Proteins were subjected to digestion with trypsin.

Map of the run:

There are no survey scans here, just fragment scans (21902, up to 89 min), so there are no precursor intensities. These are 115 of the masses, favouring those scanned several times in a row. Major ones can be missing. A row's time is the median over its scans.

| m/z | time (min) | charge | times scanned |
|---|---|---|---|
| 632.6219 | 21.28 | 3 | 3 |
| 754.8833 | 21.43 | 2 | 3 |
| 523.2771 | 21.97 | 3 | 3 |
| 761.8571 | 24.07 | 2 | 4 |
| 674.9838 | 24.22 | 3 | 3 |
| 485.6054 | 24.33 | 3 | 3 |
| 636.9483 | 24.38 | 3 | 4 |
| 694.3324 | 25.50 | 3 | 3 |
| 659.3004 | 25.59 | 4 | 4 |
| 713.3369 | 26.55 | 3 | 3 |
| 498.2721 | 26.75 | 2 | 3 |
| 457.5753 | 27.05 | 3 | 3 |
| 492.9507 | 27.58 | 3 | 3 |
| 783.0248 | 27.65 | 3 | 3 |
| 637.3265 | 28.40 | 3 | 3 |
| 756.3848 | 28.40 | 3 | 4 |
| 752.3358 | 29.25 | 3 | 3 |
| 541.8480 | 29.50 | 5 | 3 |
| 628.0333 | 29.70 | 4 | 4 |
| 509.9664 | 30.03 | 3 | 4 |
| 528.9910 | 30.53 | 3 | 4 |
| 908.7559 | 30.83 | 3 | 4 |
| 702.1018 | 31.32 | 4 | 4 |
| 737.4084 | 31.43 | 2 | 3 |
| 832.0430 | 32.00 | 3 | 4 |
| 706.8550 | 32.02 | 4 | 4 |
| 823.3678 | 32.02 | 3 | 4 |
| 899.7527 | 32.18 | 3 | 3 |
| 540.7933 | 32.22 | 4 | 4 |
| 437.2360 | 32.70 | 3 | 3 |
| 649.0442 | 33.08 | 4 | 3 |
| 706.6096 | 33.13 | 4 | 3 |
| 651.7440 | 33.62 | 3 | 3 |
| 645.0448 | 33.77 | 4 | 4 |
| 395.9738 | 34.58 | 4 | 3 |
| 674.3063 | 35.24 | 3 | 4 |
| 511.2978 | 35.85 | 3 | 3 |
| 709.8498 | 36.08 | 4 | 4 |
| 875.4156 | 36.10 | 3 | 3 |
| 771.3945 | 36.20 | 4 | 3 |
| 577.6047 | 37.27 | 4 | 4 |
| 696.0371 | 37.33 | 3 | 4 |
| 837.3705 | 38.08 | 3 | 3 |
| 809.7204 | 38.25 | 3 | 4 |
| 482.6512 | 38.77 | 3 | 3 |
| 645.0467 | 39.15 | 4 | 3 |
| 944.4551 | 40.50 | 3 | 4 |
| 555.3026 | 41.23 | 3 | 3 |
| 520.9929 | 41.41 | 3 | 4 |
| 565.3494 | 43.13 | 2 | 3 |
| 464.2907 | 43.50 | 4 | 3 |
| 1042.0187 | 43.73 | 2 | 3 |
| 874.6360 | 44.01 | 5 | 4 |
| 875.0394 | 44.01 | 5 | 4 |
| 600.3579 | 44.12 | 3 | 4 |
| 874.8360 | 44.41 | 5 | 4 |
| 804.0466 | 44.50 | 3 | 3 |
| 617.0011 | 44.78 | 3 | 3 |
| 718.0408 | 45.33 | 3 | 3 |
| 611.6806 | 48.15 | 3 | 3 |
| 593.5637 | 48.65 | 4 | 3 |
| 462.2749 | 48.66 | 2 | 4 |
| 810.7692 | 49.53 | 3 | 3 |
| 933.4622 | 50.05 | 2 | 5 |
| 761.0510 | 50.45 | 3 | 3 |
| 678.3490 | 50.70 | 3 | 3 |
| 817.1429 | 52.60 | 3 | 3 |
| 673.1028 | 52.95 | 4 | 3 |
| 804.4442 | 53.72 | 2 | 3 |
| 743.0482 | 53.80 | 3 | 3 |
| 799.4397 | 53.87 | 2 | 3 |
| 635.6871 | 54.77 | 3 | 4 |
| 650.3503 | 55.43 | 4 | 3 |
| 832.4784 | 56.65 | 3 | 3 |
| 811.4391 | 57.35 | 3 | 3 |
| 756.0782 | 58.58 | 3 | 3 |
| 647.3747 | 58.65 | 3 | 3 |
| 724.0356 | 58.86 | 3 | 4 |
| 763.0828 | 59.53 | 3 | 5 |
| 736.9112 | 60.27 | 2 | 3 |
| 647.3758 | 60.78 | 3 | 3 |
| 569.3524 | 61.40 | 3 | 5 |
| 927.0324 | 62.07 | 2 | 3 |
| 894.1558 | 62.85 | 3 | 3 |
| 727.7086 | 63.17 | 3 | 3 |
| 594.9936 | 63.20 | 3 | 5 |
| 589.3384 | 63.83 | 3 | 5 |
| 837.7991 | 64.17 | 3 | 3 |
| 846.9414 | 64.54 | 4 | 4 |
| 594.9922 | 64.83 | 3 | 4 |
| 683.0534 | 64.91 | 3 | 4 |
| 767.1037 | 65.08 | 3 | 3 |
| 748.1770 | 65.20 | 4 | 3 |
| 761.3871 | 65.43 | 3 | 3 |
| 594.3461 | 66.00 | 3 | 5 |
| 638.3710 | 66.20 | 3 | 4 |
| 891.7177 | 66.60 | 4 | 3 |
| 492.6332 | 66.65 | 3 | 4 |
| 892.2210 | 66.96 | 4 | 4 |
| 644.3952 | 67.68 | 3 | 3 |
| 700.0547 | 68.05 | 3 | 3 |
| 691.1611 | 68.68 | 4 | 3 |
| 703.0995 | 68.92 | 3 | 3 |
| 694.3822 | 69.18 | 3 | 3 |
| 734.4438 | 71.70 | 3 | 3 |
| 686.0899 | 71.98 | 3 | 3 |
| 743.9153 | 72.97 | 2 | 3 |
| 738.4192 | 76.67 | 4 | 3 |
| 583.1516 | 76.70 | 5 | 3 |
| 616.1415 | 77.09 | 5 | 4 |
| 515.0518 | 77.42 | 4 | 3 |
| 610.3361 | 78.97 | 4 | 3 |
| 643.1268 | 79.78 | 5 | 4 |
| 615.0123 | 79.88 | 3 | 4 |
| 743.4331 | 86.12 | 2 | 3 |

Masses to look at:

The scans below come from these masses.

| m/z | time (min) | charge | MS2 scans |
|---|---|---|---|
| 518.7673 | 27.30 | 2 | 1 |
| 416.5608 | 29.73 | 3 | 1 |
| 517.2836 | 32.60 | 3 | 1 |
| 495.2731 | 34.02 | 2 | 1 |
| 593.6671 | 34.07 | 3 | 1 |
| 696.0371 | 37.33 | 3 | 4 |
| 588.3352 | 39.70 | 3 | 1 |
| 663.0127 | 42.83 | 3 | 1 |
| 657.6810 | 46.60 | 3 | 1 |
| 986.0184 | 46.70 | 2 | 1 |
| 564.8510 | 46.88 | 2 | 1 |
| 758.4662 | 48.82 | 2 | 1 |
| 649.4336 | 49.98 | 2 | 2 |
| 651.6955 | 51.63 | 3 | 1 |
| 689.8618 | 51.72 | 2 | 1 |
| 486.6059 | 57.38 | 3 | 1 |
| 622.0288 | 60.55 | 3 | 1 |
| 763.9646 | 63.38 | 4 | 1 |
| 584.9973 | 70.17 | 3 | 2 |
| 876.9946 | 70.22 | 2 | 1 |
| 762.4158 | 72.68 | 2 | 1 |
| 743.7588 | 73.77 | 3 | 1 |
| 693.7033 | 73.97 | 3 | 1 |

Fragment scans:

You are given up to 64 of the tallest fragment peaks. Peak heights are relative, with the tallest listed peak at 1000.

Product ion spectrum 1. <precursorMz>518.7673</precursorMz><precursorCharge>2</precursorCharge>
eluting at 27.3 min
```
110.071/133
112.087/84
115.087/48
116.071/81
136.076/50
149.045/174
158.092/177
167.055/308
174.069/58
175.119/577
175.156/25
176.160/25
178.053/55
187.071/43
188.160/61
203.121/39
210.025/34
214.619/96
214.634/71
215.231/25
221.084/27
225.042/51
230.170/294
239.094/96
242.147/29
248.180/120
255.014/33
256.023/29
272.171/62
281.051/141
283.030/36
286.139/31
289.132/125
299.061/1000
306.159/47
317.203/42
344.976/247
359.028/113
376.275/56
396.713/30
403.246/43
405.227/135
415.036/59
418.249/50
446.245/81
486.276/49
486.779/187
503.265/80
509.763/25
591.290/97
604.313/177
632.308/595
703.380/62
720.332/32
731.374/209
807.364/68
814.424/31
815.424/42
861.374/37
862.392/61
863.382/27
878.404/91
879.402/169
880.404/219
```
Fragment matches: R-NH3 immonium at 112.087, y1-NH3 at 158.092, y1 at 175.119, cleaved tag at 230.170, int(GEV) at 286.139, y2-NH3 at 289.132, y2 at 306.159, b1 at 317.203, y3 at 405.227, a2 at 418.249, b2 at 446.245, b3 at 503.265, precursor-H2O 2+ at 509.763, y5 at 591.290, a4 at 604.313, b4 at 632.308, a5 at 703.380, y6 at 720.332, b5 at 731.374
ID: (tmt)-SEGEVMR
Certainty: 99%
Close rivals: -

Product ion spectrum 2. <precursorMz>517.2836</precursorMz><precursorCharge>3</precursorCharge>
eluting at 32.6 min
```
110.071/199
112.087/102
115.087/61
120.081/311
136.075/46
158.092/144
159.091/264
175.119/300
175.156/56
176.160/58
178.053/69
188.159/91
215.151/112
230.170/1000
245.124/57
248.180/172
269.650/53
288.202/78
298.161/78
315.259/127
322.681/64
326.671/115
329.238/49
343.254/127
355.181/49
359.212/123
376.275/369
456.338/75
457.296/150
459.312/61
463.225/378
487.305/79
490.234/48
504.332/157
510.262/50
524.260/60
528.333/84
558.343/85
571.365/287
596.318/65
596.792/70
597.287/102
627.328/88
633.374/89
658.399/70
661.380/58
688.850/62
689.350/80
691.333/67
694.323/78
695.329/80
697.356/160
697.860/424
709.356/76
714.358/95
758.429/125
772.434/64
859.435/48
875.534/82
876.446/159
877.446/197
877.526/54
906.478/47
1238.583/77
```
Fragment matches: R-NH3 immonium at 112.087, W immonium at 159.091, cleaved tag at 230.170, b3 2+ at 322.681, b1 at 359.212, y1 at 376.275, y2-NH3 at 487.305, y2 at 504.332, y7 2+ at 596.318, b3-NH3 at 627.328, y3 at 633.374, b4-NH3 at 714.358, y5 at 906.478
ID: (tmt)-EERSWEQK(tmt)
Certainty: 98%
Close rivals: -

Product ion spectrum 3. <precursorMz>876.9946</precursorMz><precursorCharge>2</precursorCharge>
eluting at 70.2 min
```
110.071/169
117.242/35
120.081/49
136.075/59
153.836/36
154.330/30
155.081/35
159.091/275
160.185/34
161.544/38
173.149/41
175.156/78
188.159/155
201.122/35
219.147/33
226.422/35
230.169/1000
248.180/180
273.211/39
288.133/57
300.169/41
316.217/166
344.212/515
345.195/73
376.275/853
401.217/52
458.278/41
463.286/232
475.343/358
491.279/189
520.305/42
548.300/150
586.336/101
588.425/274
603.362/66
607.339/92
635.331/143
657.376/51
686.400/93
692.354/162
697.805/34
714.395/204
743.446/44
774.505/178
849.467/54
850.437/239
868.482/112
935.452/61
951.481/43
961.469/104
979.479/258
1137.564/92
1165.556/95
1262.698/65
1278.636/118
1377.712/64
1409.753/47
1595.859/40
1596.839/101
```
Fragment matches: F immonium at 120.081, W immonium at 159.091, cleaved tag at 230.169, int(WT) at 288.133, int(WL) at 300.169, a1 at 316.217, b1 at 344.212, y1 at 376.275, int(TWL) at 401.217, a2 at 463.286, y2 at 475.343, b2 at 491.279, a3 at 520.305, b3 at 548.300, y3 at 588.425, a4 at 607.339, b4 at 635.331, b5 at 692.354, y4 at 774.505, precursor-NH3 2+ at 868.482, a7 at 951.481, b7-H2O at 961.469, b7 at 979.479, a8 at 1137.564, b8 at 1165.556, y9 at 1262.698, b9 at 1278.636, b10 at 1377.712
ID: (tmt)-NFGSGWTWLVK(tmt)
Certainty: 99%
Close rivals: -

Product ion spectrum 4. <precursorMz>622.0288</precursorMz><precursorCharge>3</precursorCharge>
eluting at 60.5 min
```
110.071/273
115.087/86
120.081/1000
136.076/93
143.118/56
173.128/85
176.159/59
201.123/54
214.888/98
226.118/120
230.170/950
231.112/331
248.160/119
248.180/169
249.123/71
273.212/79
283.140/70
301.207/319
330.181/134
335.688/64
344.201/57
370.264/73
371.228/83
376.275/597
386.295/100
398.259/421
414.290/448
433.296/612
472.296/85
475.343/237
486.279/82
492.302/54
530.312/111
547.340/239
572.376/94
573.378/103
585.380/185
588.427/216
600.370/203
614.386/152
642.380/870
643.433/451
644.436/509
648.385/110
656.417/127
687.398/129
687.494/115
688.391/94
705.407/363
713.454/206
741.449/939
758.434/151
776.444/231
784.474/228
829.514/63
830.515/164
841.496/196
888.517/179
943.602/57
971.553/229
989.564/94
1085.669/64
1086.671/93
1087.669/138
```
Fragment matches: F immonium at 120.081, int(TV-CO) at 173.128, int(TV) at 201.123, cleaved tag at 230.170, int(FT-H2O) at 231.112, int(FT) at 249.123, y5-H2O 2+ at 344.201, a2 at 370.264, y1 at 376.275, b2 at 398.259, y2 at 433.296, y3-NH3 at 530.312, y3 at 547.340, a4 at 614.386, b4 at 642.380, y4 at 648.385, y5-H2O at 687.398, y5 at 705.407, a5 at 713.454, b5 at 741.449, y6-H2O at 758.434, y6 at 776.444, b6 at 888.517, b7-H2O at 971.553, b7 at 989.564
ID: (tmt)-PAPFVFTVAGTNGK(tmt)
Certainty: 99%
Close rivals: -

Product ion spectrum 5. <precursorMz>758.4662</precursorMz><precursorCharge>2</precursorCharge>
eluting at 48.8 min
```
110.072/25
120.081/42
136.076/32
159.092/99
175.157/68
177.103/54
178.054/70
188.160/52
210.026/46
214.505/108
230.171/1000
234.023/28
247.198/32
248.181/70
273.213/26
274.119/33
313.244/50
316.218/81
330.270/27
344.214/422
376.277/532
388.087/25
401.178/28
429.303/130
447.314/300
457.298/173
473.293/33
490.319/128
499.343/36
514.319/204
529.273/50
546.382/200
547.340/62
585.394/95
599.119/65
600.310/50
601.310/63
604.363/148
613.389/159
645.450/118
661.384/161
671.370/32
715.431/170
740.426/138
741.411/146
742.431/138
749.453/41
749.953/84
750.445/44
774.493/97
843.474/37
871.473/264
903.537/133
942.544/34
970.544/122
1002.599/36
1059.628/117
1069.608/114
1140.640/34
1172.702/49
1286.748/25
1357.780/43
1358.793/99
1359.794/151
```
Fragment matches: cleaved tag at 230.171, a1 at 316.218, b1 at 344.214, y1 at 376.277, a2 at 429.303, y2 at 447.314, b2 at 457.298, b3 at 514.319, y3 at 546.382, a4 at 585.394, b4 at 613.389, y4 at 645.450, b5 at 742.431, precursor-H2O 2+ at 749.453, precursor-NH3 2+ at 749.953, y5 at 774.493, a6 at 843.474, b6 at 871.473, y6 at 903.537, a7 at 942.544, b7 at 970.544, y7 at 1002.599, y8 at 1059.628, b8 at 1069.608, b9 at 1140.640, y9 at 1172.702
ID: (tmt)-NLGVEEVVAK(tmt)
Certainty: 90%
Close rivals: -

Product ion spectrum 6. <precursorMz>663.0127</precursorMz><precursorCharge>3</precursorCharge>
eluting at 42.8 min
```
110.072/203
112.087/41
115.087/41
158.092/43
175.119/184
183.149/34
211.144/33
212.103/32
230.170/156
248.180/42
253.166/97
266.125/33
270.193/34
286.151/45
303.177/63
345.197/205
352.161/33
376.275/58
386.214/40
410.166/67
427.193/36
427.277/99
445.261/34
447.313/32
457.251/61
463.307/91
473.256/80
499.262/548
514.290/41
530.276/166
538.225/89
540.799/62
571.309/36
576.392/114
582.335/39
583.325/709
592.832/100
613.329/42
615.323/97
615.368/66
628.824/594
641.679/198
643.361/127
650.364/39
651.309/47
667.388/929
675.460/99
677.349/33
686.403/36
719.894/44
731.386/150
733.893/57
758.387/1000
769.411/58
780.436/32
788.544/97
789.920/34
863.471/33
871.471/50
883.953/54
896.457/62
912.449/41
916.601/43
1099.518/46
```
Fragment matches: R-NH3 immonium at 112.087, y1-NH3 at 158.092, y1 at 175.119, cleaved tag at 230.170, y2-NH3 at 286.151, y2 at 303.177, b1 at 345.197, y3-CH4SO at 386.214, a2 at 445.261, y4-CH4SO at 457.251, b2 at 473.256, int(DLRN) at 499.262, b7 2+ at 514.290, b3 at 530.276, b8 2+ at 571.309, y10-CH4SO 2+ at 583.325, y10 2+ at 615.323, a4 at 615.368, b9 2+ at 628.824, precursor-CH4SO 3+ at 641.679, b4 at 643.361, y6-CH4SO at 667.388, b10 2+ at 677.349, y6 at 731.386, b11 2+ at 733.893, b5 at 758.387, b12 2+ at 769.411, b6 at 871.471, y8-CH4SO at 896.457
ID: (tmt)-DQGIDLRNDPLAM(ox)QR
Certainty: 99%
Close rivals: -

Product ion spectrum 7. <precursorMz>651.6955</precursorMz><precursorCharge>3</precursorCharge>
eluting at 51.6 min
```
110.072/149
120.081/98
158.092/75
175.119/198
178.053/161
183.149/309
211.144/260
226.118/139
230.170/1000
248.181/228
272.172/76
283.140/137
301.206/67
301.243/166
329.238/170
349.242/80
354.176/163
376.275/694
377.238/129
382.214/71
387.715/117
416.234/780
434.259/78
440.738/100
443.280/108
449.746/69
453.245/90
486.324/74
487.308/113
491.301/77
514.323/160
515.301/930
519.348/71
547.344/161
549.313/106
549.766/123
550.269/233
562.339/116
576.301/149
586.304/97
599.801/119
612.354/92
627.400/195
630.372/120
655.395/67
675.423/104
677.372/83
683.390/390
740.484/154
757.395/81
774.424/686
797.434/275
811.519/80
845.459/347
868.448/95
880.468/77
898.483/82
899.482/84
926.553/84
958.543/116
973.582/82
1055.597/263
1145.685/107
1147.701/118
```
Fragment matches: F immonium at 120.081, y1-NH3 at 158.092, y1 at 175.119, int(PL-CO) at 183.149, int(PL) at 211.144, int(PQ) at 226.118, cleaved tag at 230.170, int(PAN) at 283.140, b1 at 301.206, int(PQQ) at 354.176, y6 2+ at 387.715, b2 at 416.234, int(PQQV) at 453.245, a3 at 487.308, b3 at 515.301, y4 at 549.313, b4 at 612.354, a5 at 655.395, y5 at 677.372, b5 at 683.390, y6-NH3 at 757.395, y6 at 774.424, b6 at 797.434, y7 at 845.459, b7-H2O at 880.468, b7 at 898.483, b7 iso1 at 899.482, y8 at 958.543, y9 at 1055.597
ID: (tmt)-ADVPANTPLAPQQVFR
Certainty: 99%
Close rivals: -

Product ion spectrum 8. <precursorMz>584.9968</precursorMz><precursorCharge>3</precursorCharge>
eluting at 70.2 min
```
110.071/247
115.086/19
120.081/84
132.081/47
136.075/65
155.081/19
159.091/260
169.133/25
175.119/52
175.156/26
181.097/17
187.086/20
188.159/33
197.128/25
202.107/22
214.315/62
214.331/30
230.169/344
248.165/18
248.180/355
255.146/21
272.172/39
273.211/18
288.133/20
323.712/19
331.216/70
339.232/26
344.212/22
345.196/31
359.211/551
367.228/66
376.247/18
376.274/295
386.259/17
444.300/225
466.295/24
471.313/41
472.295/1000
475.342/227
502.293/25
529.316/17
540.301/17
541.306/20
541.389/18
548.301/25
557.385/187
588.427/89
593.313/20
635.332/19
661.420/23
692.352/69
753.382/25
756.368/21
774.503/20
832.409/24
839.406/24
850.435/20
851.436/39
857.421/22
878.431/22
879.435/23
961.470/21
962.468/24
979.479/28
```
The same neutral mass as scan 3, in a different charge state and at about the same time. Shared peaks include scan 3's b3, b4, b5, b7, y1, y2, y3 and y4.
Fragment matches: F immonium at 120.081, W immonium at 159.091, cleaved tag at 230.169, b1 at 344.212, y1 at 376.274, y2 at 475.342, b3 at 548.301, y3 at 588.427, b4 at 635.332, b5 at 692.352, y4 at 774.503, a6 at 850.435, b6 at 878.431, b6 iso1 at 879.435, b7-H2O at 961.470, b7-H2O iso1 at 962.468, b7 at 979.479
ID: (tmt)-NFGSGWTWLVK(tmt)
Certainty: 99%
Close rivals: -

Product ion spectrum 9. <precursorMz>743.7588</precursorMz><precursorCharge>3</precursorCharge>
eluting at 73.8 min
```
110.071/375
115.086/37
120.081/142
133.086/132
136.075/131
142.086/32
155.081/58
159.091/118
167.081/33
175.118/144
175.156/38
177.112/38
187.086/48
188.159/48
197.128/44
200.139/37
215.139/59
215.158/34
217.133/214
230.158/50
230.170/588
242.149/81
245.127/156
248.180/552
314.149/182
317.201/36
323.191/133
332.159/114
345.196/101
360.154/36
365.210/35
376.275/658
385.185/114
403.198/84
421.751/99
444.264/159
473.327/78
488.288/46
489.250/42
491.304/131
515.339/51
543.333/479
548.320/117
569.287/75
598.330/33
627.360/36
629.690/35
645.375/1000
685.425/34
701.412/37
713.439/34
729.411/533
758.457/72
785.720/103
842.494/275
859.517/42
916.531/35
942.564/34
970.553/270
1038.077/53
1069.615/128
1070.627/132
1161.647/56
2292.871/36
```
Fragment matches: F immonium at 120.081, int(PG) at 155.081, W immonium at 159.091, int(VP) at 197.128, int(PF-CO) at 217.133, cleaved tag at 230.170, int(LQ) at 242.149, int(PF) at 245.127, int(PFS-H2O) at 314.149, a1 at 317.201, y4 2+ at 323.191, int(PFS) at 332.159, b1 at 345.196, y1 at 376.275, int(PFSA) at 403.198, b2 at 444.264, y2 at 491.304, a3 at 515.339, b3 at 543.333, y3 at 548.320, y4-H2O at 627.360, y4 at 645.375, a4 at 701.412, b4 at 729.411, y5 at 758.457, b5 at 842.494, y7 at 916.531, a6 at 942.564, b6 at 970.553, b7 at 1069.615, b7 iso1 at 1070.627
ID: (tmt)-DVVWLQVPFSALPGDK(tmt)
Certainty: 99%
Close rivals: -

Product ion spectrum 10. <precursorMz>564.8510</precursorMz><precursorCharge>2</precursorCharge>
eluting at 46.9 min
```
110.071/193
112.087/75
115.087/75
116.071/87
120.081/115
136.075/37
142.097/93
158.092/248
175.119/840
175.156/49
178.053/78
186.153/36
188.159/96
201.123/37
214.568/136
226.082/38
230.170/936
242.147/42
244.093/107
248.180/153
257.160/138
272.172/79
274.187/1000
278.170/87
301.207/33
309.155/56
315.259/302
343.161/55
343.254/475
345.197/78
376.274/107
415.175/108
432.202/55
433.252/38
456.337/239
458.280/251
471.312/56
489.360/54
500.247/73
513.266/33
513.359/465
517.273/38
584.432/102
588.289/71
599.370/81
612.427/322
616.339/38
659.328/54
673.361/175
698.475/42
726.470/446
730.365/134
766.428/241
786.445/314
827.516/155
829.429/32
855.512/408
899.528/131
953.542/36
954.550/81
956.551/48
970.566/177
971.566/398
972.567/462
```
Fragment matches: R-NH3 immonium at 112.087, y1-NH3 at 158.092, y1 at 175.119, int(NE-H2O) at 226.082, cleaved tag at 230.170, int(NE) at 244.093, y2-NH3 at 257.160, y2 at 274.187, a1 at 315.259, int(VNE) at 343.161, b1 at 343.254, b2 at 456.337, y4-NH3 at 500.247, b3 at 513.359, y4 at 517.273, a4 at 584.432, b4 at 612.427, y5 at 616.339, y6 at 673.361, a5 at 698.475, b5 at 726.470, y7 at 786.445, a6 at 827.516, b6 at 855.512
ID: (tmt)-LLGVNEVR
Certainty: 99%
Close rivals: -
Likely co-fragmented peptide: (tmt)-DIPPNVVAAGVPC(cam)R, charge 3, m/z 565.31; its peaks: y3 at 432.202, b2 at 458.280, y5 at 588.289, y6 at 659.328, y7 at 730.365, b5 at 766.428, y8 at 829.429

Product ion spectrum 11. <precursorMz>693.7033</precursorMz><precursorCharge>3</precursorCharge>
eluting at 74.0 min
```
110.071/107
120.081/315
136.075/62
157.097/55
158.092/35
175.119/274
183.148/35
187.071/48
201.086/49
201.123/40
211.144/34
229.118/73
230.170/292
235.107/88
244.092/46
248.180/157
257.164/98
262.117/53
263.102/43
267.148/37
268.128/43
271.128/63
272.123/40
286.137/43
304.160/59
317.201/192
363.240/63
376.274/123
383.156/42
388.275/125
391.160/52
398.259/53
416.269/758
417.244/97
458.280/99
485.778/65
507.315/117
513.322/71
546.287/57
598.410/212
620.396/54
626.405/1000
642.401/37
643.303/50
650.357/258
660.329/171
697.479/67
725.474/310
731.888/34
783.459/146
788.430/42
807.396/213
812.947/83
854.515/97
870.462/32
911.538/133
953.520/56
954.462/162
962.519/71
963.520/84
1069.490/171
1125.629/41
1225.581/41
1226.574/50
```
Fragment matches: F immonium at 120.081, int(GV) at 157.097, y1-NH3 at 158.092, y1 at 175.119, int(PL-CO) at 183.148, int(EG) at 187.071, int(VE-CO) at 201.123, int(PL) at 211.144, int(VE) at 229.118, cleaved tag at 230.170, int(DF-CO) at 235.107, int(NE) at 244.092, int(FN) at 262.117, int(DF) at 263.102, int(VEG-H2O) at 268.128, int(GVD) at 272.123, int(VEG) at 286.137, y2 at 304.160, b1 at 317.201, a2 at 388.275, int(FNE) at 391.160, b2-H2O at 398.259, b2 at 416.269, y3 at 417.244, b3 at 513.322, y4 at 546.287, a4 at 598.410, b4 at 626.405, y5-NH3 at 643.303, y5 at 660.329, a5 at 697.479, b5 at 725.474, y6 at 807.396, b6 at 854.515, b7 at 911.538, y7 at 954.462, y8 at 1069.490, b9 at 1125.629, y10 at 1225.581, y10 iso1 at 1226.574
ID: (tmt)-SVPLVEGVDFFNELER
Certainty: 99%
Close rivals: -

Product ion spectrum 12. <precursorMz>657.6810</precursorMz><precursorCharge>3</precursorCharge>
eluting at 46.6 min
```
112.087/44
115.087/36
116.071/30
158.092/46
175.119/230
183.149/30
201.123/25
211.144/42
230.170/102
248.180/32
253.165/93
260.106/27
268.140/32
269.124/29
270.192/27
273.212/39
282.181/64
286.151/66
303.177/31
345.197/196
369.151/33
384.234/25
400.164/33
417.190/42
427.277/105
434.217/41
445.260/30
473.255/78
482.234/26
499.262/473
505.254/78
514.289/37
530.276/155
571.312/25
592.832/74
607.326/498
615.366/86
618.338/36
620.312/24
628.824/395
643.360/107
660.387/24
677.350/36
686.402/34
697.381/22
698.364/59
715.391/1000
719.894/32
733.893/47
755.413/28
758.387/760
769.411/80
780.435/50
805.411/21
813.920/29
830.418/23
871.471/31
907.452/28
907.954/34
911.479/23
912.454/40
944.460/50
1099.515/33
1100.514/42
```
Compared with scan 6, this peptide measures about 16.00 Da lighter. Shared peaks include that scan's b7 2+, b8 2+, b9 2+, b10 2+, b11 2+, b12 2+, y1 and y2. Shifted by that mass, divided by the ion's charge: that scan's y6 to 715.391, y10 2+ to 607.326.
Fragment matches: R-NH3 immonium at 112.087, y1-NH3 at 158.092, y1 at 175.119, int(PL-CO) at 183.149, int(PL) at 211.144, cleaved tag at 230.170, int(MQ) at 260.106, int(LR) at 270.192, int(PLA) at 282.181, y2-NH3 at 286.151, y2 at 303.177, b1 at 345.197, int(LRN) at 384.234, y3-NH3 at 417.190, y3 at 434.217, a2 at 445.260, b2 at 473.255, int(DLRN) at 499.262, y4 at 505.254, b7 2+ at 514.289, b3 at 530.276, b8 2+ at 571.312, y10 2+ at 607.326, a4 at 615.366, y5 at 618.338, b9-NH3 2+ at 620.312, b9 2+ at 628.824, b4 at 643.360, b10 2+ at 677.350, y6-NH3 at 698.364, y6 at 715.391, b11 2+ at 733.893, b5 at 758.387, b12 2+ at 769.411, y14-NH3 2+ at 805.411, y14 2+ at 813.920, y7 at 830.418, b6 at 871.471, y8 at 944.460
ID: (tmt)-DQGIDLRNDPLAMQR
Certainty: 99%
Close rivals: -

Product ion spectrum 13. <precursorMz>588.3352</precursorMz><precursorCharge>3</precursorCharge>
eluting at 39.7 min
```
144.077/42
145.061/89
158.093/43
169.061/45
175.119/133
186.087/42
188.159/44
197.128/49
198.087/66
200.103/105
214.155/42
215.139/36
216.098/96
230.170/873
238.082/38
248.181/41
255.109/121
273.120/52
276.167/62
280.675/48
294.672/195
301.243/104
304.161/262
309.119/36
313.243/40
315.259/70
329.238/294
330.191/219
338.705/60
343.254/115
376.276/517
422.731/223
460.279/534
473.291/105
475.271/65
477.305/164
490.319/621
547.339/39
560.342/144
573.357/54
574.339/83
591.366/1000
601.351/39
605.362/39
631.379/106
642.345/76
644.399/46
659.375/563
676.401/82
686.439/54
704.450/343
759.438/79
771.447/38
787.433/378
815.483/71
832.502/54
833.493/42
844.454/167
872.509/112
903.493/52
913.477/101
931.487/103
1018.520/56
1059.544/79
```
Fragment matches: int(GS) at 145.061, int(QG-CO) at 158.093, int(QG) at 186.087, int(LT-H2O) at 197.128, int(SQ-H2O) at 198.087, int(QA) at 200.103, int(LT) at 215.139, int(SQ) at 216.098, cleaved tag at 230.170, int(QGS-H2O) at 255.109, int(QGS) at 273.120, a1 at 301.243, b1 at 329.238, y1 at 376.276, b2 at 460.279, y2-NH3 at 473.291, y2 at 490.319, a3 at 560.342, y3-H2O at 573.357, y3-NH3 at 574.339, y3 at 591.366, a4 at 631.379, b4-NH3 at 642.345, b4 at 659.375, y4-H2O at 686.439, y4 at 704.450, a5 at 759.438, b5 at 787.433, y5-NH3 at 815.483, y5 at 832.502, b6 at 844.454, a7 at 903.493, b7-H2O at 913.477, b7 at 931.487, b8 at 1059.544
ID: (tmt)-VMQAQGSQLTNK(tmt)
Certainty: 99%
Close rivals: -

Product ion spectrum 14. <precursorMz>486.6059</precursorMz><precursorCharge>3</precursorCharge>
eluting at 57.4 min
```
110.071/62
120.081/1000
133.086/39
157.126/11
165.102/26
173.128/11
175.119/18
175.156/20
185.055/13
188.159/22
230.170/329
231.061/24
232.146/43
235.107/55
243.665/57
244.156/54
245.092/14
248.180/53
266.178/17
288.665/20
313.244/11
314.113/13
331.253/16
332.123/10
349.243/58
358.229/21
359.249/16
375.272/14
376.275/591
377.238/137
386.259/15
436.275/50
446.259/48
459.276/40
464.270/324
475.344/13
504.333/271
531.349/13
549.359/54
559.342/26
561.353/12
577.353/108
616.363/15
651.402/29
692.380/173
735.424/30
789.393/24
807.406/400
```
Fragment matches: F immonium at 120.081, cleaved tag at 230.170, int(DD) at 231.061, y2-NH3 2+ at 244.156, a1 at 349.243, y1-NH3 at 359.249, y1 at 376.275, b1 at 377.238, a2 at 436.275, b2-H2O at 446.259, b2 at 464.270, y2 at 504.333, a3 at 549.359, b3-H2O at 559.342, b3 at 577.353, y3 at 651.402, b4 at 692.380, b5-H2O at 789.393, b5 at 807.406
ID: (tmt)-FSIDDFQK(tmt)
Certainty: 99%
Close rivals: -

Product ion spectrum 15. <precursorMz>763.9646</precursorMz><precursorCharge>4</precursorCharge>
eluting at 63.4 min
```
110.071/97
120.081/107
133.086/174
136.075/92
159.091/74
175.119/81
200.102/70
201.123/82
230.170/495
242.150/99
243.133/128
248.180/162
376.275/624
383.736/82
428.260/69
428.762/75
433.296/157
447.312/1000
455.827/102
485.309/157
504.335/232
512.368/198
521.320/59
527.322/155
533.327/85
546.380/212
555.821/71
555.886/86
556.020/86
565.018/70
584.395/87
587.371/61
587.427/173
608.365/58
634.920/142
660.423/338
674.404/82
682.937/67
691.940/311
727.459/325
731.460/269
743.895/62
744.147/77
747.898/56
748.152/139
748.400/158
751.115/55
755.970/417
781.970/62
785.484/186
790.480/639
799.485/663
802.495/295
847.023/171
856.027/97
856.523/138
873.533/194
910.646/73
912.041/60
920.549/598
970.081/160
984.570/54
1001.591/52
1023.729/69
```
Fragment matches: int(QA) at 200.102, int(IS) at 201.123, cleaved tag at 230.170, int(IQ) at 242.150, int(LE) at 243.133, y1 at 376.275, y2 at 447.312, b4 2+ at 455.827, b5 2+ at 512.368, y3 at 546.380, b6 2+ at 555.886, b7 2+ at 584.395, b1 at 587.427, b8 2+ at 634.920, y4 at 660.423, b9-H2O 2+ at 682.937, b9 2+ at 691.940, b10 2+ at 727.459, y5 at 731.460, b11 2+ at 755.970, b12-H2O 2+ at 790.480, b12 2+ at 799.485, y6 at 802.495, b13-H2O 2+ at 847.023, b13 2+ at 856.027, b13 2+ iso1 at 856.523, y7 at 873.533, b4 at 910.646, b14-NH3 2+ at 912.041, b14 2+ at 920.549, b15 2+ at 970.081, y8-NH3 at 984.570, y8 at 1001.591, b5 at 1023.729
ID: (tmt)-K(tmt)PLIISGTNAGSLEVIQAAANVAK(tmt)
Certainty: 99%
Close rivals: -

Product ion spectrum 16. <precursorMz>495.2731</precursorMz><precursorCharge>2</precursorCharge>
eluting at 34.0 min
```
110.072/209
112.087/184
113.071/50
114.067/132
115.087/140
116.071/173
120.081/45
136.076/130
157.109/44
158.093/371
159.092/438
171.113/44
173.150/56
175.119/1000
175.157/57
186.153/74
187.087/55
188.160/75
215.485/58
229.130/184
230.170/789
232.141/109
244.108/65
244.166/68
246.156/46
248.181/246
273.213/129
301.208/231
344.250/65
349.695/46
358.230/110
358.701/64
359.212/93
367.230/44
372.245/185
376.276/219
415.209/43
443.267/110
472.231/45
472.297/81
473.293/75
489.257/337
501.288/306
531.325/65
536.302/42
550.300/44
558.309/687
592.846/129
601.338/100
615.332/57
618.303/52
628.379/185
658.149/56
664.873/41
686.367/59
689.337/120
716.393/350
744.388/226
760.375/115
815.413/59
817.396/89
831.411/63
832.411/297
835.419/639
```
Fragment matches: R-NH3 immonium at 112.087, y1-H2O at 157.109, y1-NH3 at 158.093, W immonium at 159.092, y1 at 175.119, y2-NH3 at 229.130, cleaved tag at 230.170, int(GW) at 244.108, y2 at 246.156, a1 at 273.213, b1 at 301.208, a2 at 344.250, b2 at 372.245, y3-NH3 at 415.209, y4-NH3 at 472.231, a3 at 473.293, y4 at 489.257, b3 at 501.288, b4 at 558.309, y5 at 618.303, y6 at 689.337, a5 at 716.393, b5 at 744.388
ID: (tmt)-AAEGWAR
Certainty: 99%
Close rivals: -

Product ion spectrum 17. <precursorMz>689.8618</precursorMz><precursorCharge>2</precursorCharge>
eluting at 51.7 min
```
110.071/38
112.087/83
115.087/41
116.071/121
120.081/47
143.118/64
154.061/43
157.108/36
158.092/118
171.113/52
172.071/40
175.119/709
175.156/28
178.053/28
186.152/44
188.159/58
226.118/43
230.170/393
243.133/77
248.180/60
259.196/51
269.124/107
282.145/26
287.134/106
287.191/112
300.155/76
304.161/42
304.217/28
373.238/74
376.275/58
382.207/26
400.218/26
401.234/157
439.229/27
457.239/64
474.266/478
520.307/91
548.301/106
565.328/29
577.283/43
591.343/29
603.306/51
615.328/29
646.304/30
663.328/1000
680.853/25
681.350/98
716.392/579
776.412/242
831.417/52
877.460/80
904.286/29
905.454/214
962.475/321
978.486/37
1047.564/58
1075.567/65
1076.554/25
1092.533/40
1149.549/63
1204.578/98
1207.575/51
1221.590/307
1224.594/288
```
Fragment matches: R-NH3 immonium at 112.087, F immonium at 120.081, int(GL-CO) at 143.118, y1-H2O at 157.108, y1-NH3 at 158.092, int(GL) at 171.113, y1 at 175.119, cleaved tag at 230.170, int(LE) at 243.133, a1 at 259.196, int(LEG-H2O) at 282.145, y2-NH3 at 287.134, b1 at 287.191, int(LEG) at 300.155, y2 at 304.161, a2 at 373.238, y3-NH3 at 400.218, b2 at 401.234, y4-NH3 at 457.239, y4 at 474.266, a3 at 520.307, b3 at 548.301, y5 at 603.306, b4-NH3 at 646.304, b4 at 663.328, precursor-H2O 2+ at 680.853, precursor-NH3 2+ at 681.350, y6 at 716.392, b5 at 776.412, y7 at 831.417, a6 at 877.460, b6 at 905.454, b7 at 962.475, y8 at 978.486, a8 at 1047.564, b8 at 1075.567, y9 at 1092.533
ID: (tmt)-GNFDLEGLER
Certainty: 99%
Close rivals: -

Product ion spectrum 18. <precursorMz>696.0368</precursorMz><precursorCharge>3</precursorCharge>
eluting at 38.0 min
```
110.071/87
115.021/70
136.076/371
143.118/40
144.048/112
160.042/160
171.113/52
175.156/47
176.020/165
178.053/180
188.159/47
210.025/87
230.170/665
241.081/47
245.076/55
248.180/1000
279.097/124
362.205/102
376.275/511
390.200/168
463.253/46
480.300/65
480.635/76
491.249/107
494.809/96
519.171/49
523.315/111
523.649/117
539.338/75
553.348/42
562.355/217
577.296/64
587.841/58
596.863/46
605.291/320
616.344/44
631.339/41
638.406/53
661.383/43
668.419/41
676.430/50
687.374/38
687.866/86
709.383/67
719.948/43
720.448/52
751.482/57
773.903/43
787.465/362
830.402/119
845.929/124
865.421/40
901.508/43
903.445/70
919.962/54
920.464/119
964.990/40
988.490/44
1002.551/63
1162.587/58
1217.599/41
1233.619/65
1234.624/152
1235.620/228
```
Fragment matches: none made
ID: no confident match

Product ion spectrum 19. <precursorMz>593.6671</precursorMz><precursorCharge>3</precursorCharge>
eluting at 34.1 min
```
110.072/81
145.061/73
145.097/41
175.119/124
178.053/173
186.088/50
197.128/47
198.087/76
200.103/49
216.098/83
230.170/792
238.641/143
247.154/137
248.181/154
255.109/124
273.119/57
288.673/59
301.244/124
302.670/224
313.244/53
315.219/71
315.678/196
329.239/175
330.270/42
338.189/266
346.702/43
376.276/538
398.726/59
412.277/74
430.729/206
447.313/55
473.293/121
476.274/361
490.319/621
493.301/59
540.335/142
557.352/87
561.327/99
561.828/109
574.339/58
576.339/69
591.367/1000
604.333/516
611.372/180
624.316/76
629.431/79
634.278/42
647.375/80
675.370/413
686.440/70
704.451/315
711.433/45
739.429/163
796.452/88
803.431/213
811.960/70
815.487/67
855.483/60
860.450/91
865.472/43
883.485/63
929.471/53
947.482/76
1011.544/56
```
Against scan 13, the neutral mass is about 16.00 Da heavier. Shared peaks include scan 13's b1, y1, y2, y3 and y4. Moved by the same mass: scan 13's b2 to 476.274, b4 to 675.370, b5 to 803.431, b6 to 860.450, b7 to 947.482.
Fragment matches: int(GS) at 145.061, int(QG) at 186.088, int(SQ-H2O) at 198.087, int(QA) at 200.103, int(SQ) at 216.098, cleaved tag at 230.170, int(QGS-H2O) at 255.109, int(QGS) at 273.119, a1 at 301.244, b1 at 329.239, y1 at 376.276, b2-CH4SO at 412.277, y2-NH3 at 473.293, b2 at 476.274, y2 at 490.319, b3-CH4SO at 540.335, y3-NH3 at 574.339, a3 at 576.339, y3 at 591.367, b3 at 604.333, b4-CH4SO at 611.372, a4 at 647.375, b4 at 675.370, y4-H2O at 686.440, y4 at 704.451, b5-CH4SO at 739.429, b6-CH4SO at 796.452, b5 at 803.431, y5-NH3 at 815.487, b6 at 860.450, b7-CH4SO at 883.485, b7-H2O at 929.471, b7 at 947.482, b8-CH4SO at 1011.544
ID: (tmt)-VM(ox)QAQGSQLTNK(tmt)
Certainty: 99%
Close rivals: -

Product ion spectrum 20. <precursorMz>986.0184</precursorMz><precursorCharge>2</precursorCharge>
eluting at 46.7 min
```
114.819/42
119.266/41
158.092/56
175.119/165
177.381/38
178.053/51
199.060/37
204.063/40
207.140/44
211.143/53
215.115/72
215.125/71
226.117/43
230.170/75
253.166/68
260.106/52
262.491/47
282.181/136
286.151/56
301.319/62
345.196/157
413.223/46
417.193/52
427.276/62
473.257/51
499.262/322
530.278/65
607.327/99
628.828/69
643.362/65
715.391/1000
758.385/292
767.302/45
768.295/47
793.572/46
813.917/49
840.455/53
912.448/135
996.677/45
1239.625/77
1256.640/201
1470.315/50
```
The same neutral mass as scan 12, at another charge and at about the same time. Shared peaks include that scan's b3, b4, b5, b9 2+, y1, y6, y10 2+ and y14 2+.
Fragment matches: y1-NH3 at 158.092, y1 at 175.119, int(PL) at 211.143, cleaved tag at 230.170, int(MQ) at 260.106, int(PLA) at 282.181, y2-NH3 at 286.151, b1 at 345.196, int(PLAM) at 413.223, y3-NH3 at 417.193, b2 at 473.257, int(DLRN) at 499.262, b3 at 530.278, y10 2+ at 607.327, b9 2+ at 628.828, b4 at 643.362, y6 at 715.391, b5 at 758.385, y14 2+ at 813.917, b9-NH3 at 1239.625, b9 at 1256.640
ID: (tmt)-DQGIDLRNDPLAMQR
Certainty: 99%
Close rivals: -

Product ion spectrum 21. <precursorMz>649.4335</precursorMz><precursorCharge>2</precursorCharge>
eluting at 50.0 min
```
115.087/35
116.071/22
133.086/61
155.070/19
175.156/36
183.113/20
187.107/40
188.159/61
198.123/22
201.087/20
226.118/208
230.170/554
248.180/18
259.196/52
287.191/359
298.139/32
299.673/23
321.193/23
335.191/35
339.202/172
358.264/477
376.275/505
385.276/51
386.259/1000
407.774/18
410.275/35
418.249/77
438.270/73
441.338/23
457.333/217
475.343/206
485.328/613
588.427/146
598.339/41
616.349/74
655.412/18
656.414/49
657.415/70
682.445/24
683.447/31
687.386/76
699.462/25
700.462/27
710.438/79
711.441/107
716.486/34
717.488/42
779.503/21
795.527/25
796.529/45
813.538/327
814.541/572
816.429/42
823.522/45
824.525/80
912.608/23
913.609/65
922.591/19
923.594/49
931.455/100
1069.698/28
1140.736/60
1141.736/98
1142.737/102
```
Fragment matches: int(PQ-CO) at 198.123, int(PQ) at 226.118, cleaved tag at 230.170, a1 at 259.196, b1 at 287.191, int(PQL) at 339.202, a2 at 358.264, y1 at 376.275, b2 at 386.259, int(VPQL) at 438.270, a3 at 457.333, y2 at 475.343, b3 at 485.328, y3 at 588.427, a5 at 682.445, y4-NH3 at 699.462, b5 at 710.438, y4 at 716.486, a6 at 795.527, y5 at 813.538, b6 at 823.522, y6 at 912.608, b7 at 922.591
ID: (tmt)-GVVPQLVK(tmt)
Certainty: 99%
Close rivals: -

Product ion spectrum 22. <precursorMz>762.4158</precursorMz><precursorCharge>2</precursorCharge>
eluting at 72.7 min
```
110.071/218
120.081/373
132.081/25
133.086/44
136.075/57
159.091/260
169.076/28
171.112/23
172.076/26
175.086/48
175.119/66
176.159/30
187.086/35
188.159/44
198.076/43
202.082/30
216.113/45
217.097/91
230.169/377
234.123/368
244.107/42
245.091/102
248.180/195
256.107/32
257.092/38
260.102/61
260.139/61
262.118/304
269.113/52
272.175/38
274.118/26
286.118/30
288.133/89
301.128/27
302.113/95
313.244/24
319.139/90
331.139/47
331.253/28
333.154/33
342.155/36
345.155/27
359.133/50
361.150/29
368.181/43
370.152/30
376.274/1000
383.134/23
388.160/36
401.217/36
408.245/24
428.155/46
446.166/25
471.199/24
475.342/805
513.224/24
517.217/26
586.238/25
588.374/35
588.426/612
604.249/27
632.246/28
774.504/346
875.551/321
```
Against scan 8, this peptide measures about 229.15 Da lighter. Shared peaks include that scan's y1, y2, y3 and y4.
Fragment matches: F immonium at 120.081, W immonium at 159.091, int(GSG) at 202.082, cleaved tag at 230.169, a2 at 234.123, b2-H2O at 244.107, b2-NH3 at 245.091, int(WT-CO) at 260.139, b2 at 262.118, int(WT) at 288.133, b3-H2O at 301.128, b3-NH3 at 302.113, b3 at 319.139, int(SGW) at 331.139, int(GWT) at 345.155, y1 at 376.274, b4-H2O at 388.160, int(TWL) at 401.217, b5-NH3 at 446.166, y2 at 475.342, y3 at 588.426, b6-NH3 at 632.246, y4 at 774.504, y5 at 875.551
ID: NFGSGWTWLVK(tmt)
Certainty: 99%
Close rivals: -

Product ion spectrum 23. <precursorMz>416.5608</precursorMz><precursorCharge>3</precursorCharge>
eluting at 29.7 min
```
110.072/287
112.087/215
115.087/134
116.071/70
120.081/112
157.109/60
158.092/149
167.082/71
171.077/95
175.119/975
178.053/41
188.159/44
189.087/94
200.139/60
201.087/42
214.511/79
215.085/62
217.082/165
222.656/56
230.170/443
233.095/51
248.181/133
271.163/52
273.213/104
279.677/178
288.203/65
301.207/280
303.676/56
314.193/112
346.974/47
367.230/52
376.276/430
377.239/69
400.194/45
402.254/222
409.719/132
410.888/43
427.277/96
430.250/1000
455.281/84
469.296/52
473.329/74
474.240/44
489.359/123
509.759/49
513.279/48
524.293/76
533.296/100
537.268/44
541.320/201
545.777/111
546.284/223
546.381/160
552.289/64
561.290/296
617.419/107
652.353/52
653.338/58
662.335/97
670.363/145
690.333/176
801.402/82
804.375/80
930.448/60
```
Fragment matches: R-NH3 immonium at 112.087, y1-H2O at 157.109, y1-NH3 at 158.092, y1 at 175.119, y3 2+ at 222.656, cleaved tag at 230.170, y4-NH3 2+ at 271.163, a1 at 273.213, y4 2+ at 279.677, b1 at 301.207, y2-NH3 at 314.193, a2 at 402.254, y6 2+ at 409.719, precursor-NH3 3+ at 410.888, y3-NH3 at 427.277, b2 at 430.250, y7 2+ at 474.240, int(ENLR) at 513.279, a3 at 533.296, y4-NH3 at 541.320, b3 at 561.290, a4 at 662.335, y5-NH3 at 670.363, b4 at 690.333, y6-NH3 at 801.402, b5 at 804.375, y7-NH3 at 930.448
ID: (tmt)-AEMENLRR
Certainty: 99%
Close rivals: -

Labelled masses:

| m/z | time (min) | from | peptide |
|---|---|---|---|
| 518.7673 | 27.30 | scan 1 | (tmt)-SEGEVMR |
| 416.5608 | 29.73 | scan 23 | (tmt)-AEMENLRR |
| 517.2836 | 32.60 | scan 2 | (tmt)-EERSWEQK(tmt) |
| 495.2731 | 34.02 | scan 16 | (tmt)-AAEGWAR |
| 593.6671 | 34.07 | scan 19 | (tmt)-VM(ox)QAQGSQLTNK(tmt) |
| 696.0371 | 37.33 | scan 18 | no label |
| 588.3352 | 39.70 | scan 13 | (tmt)-VMQAQGSQLTNK(tmt) |
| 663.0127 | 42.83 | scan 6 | (tmt)-DQGIDLRNDPLAM(ox)QR |
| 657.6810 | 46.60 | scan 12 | (tmt)-DQGIDLRNDPLAMQR |
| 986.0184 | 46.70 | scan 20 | (tmt)-DQGIDLRNDPLAMQR |
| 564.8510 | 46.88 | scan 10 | (tmt)-LLGVNEVR |
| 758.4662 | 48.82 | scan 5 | (tmt)-NLGVEEVVAK(tmt) |
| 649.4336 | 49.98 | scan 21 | (tmt)-GVVPQLVK(tmt) |
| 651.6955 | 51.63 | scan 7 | (tmt)-ADVPANTPLAPQQVFR |
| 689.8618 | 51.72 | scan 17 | (tmt)-GNFDLEGLER |
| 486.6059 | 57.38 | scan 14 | (tmt)-FSIDDFQK(tmt) |
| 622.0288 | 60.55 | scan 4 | (tmt)-PAPFVFTVAGTNGK(tmt) |
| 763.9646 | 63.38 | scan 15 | (tmt)-K(tmt)PLIISGTNAGSLEVIQAAANVAK(tmt) |
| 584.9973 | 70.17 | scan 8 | (tmt)-NFGSGWTWLVK(tmt) |
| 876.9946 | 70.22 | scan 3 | (tmt)-NFGSGWTWLVK(tmt) |
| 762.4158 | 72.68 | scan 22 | NFGSGWTWLVK(tmt) |
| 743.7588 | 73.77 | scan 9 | (tmt)-DVVWLQVPFSALPGDK(tmt) |
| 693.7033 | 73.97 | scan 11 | (tmt)-SVPLVEGVDFFNELER |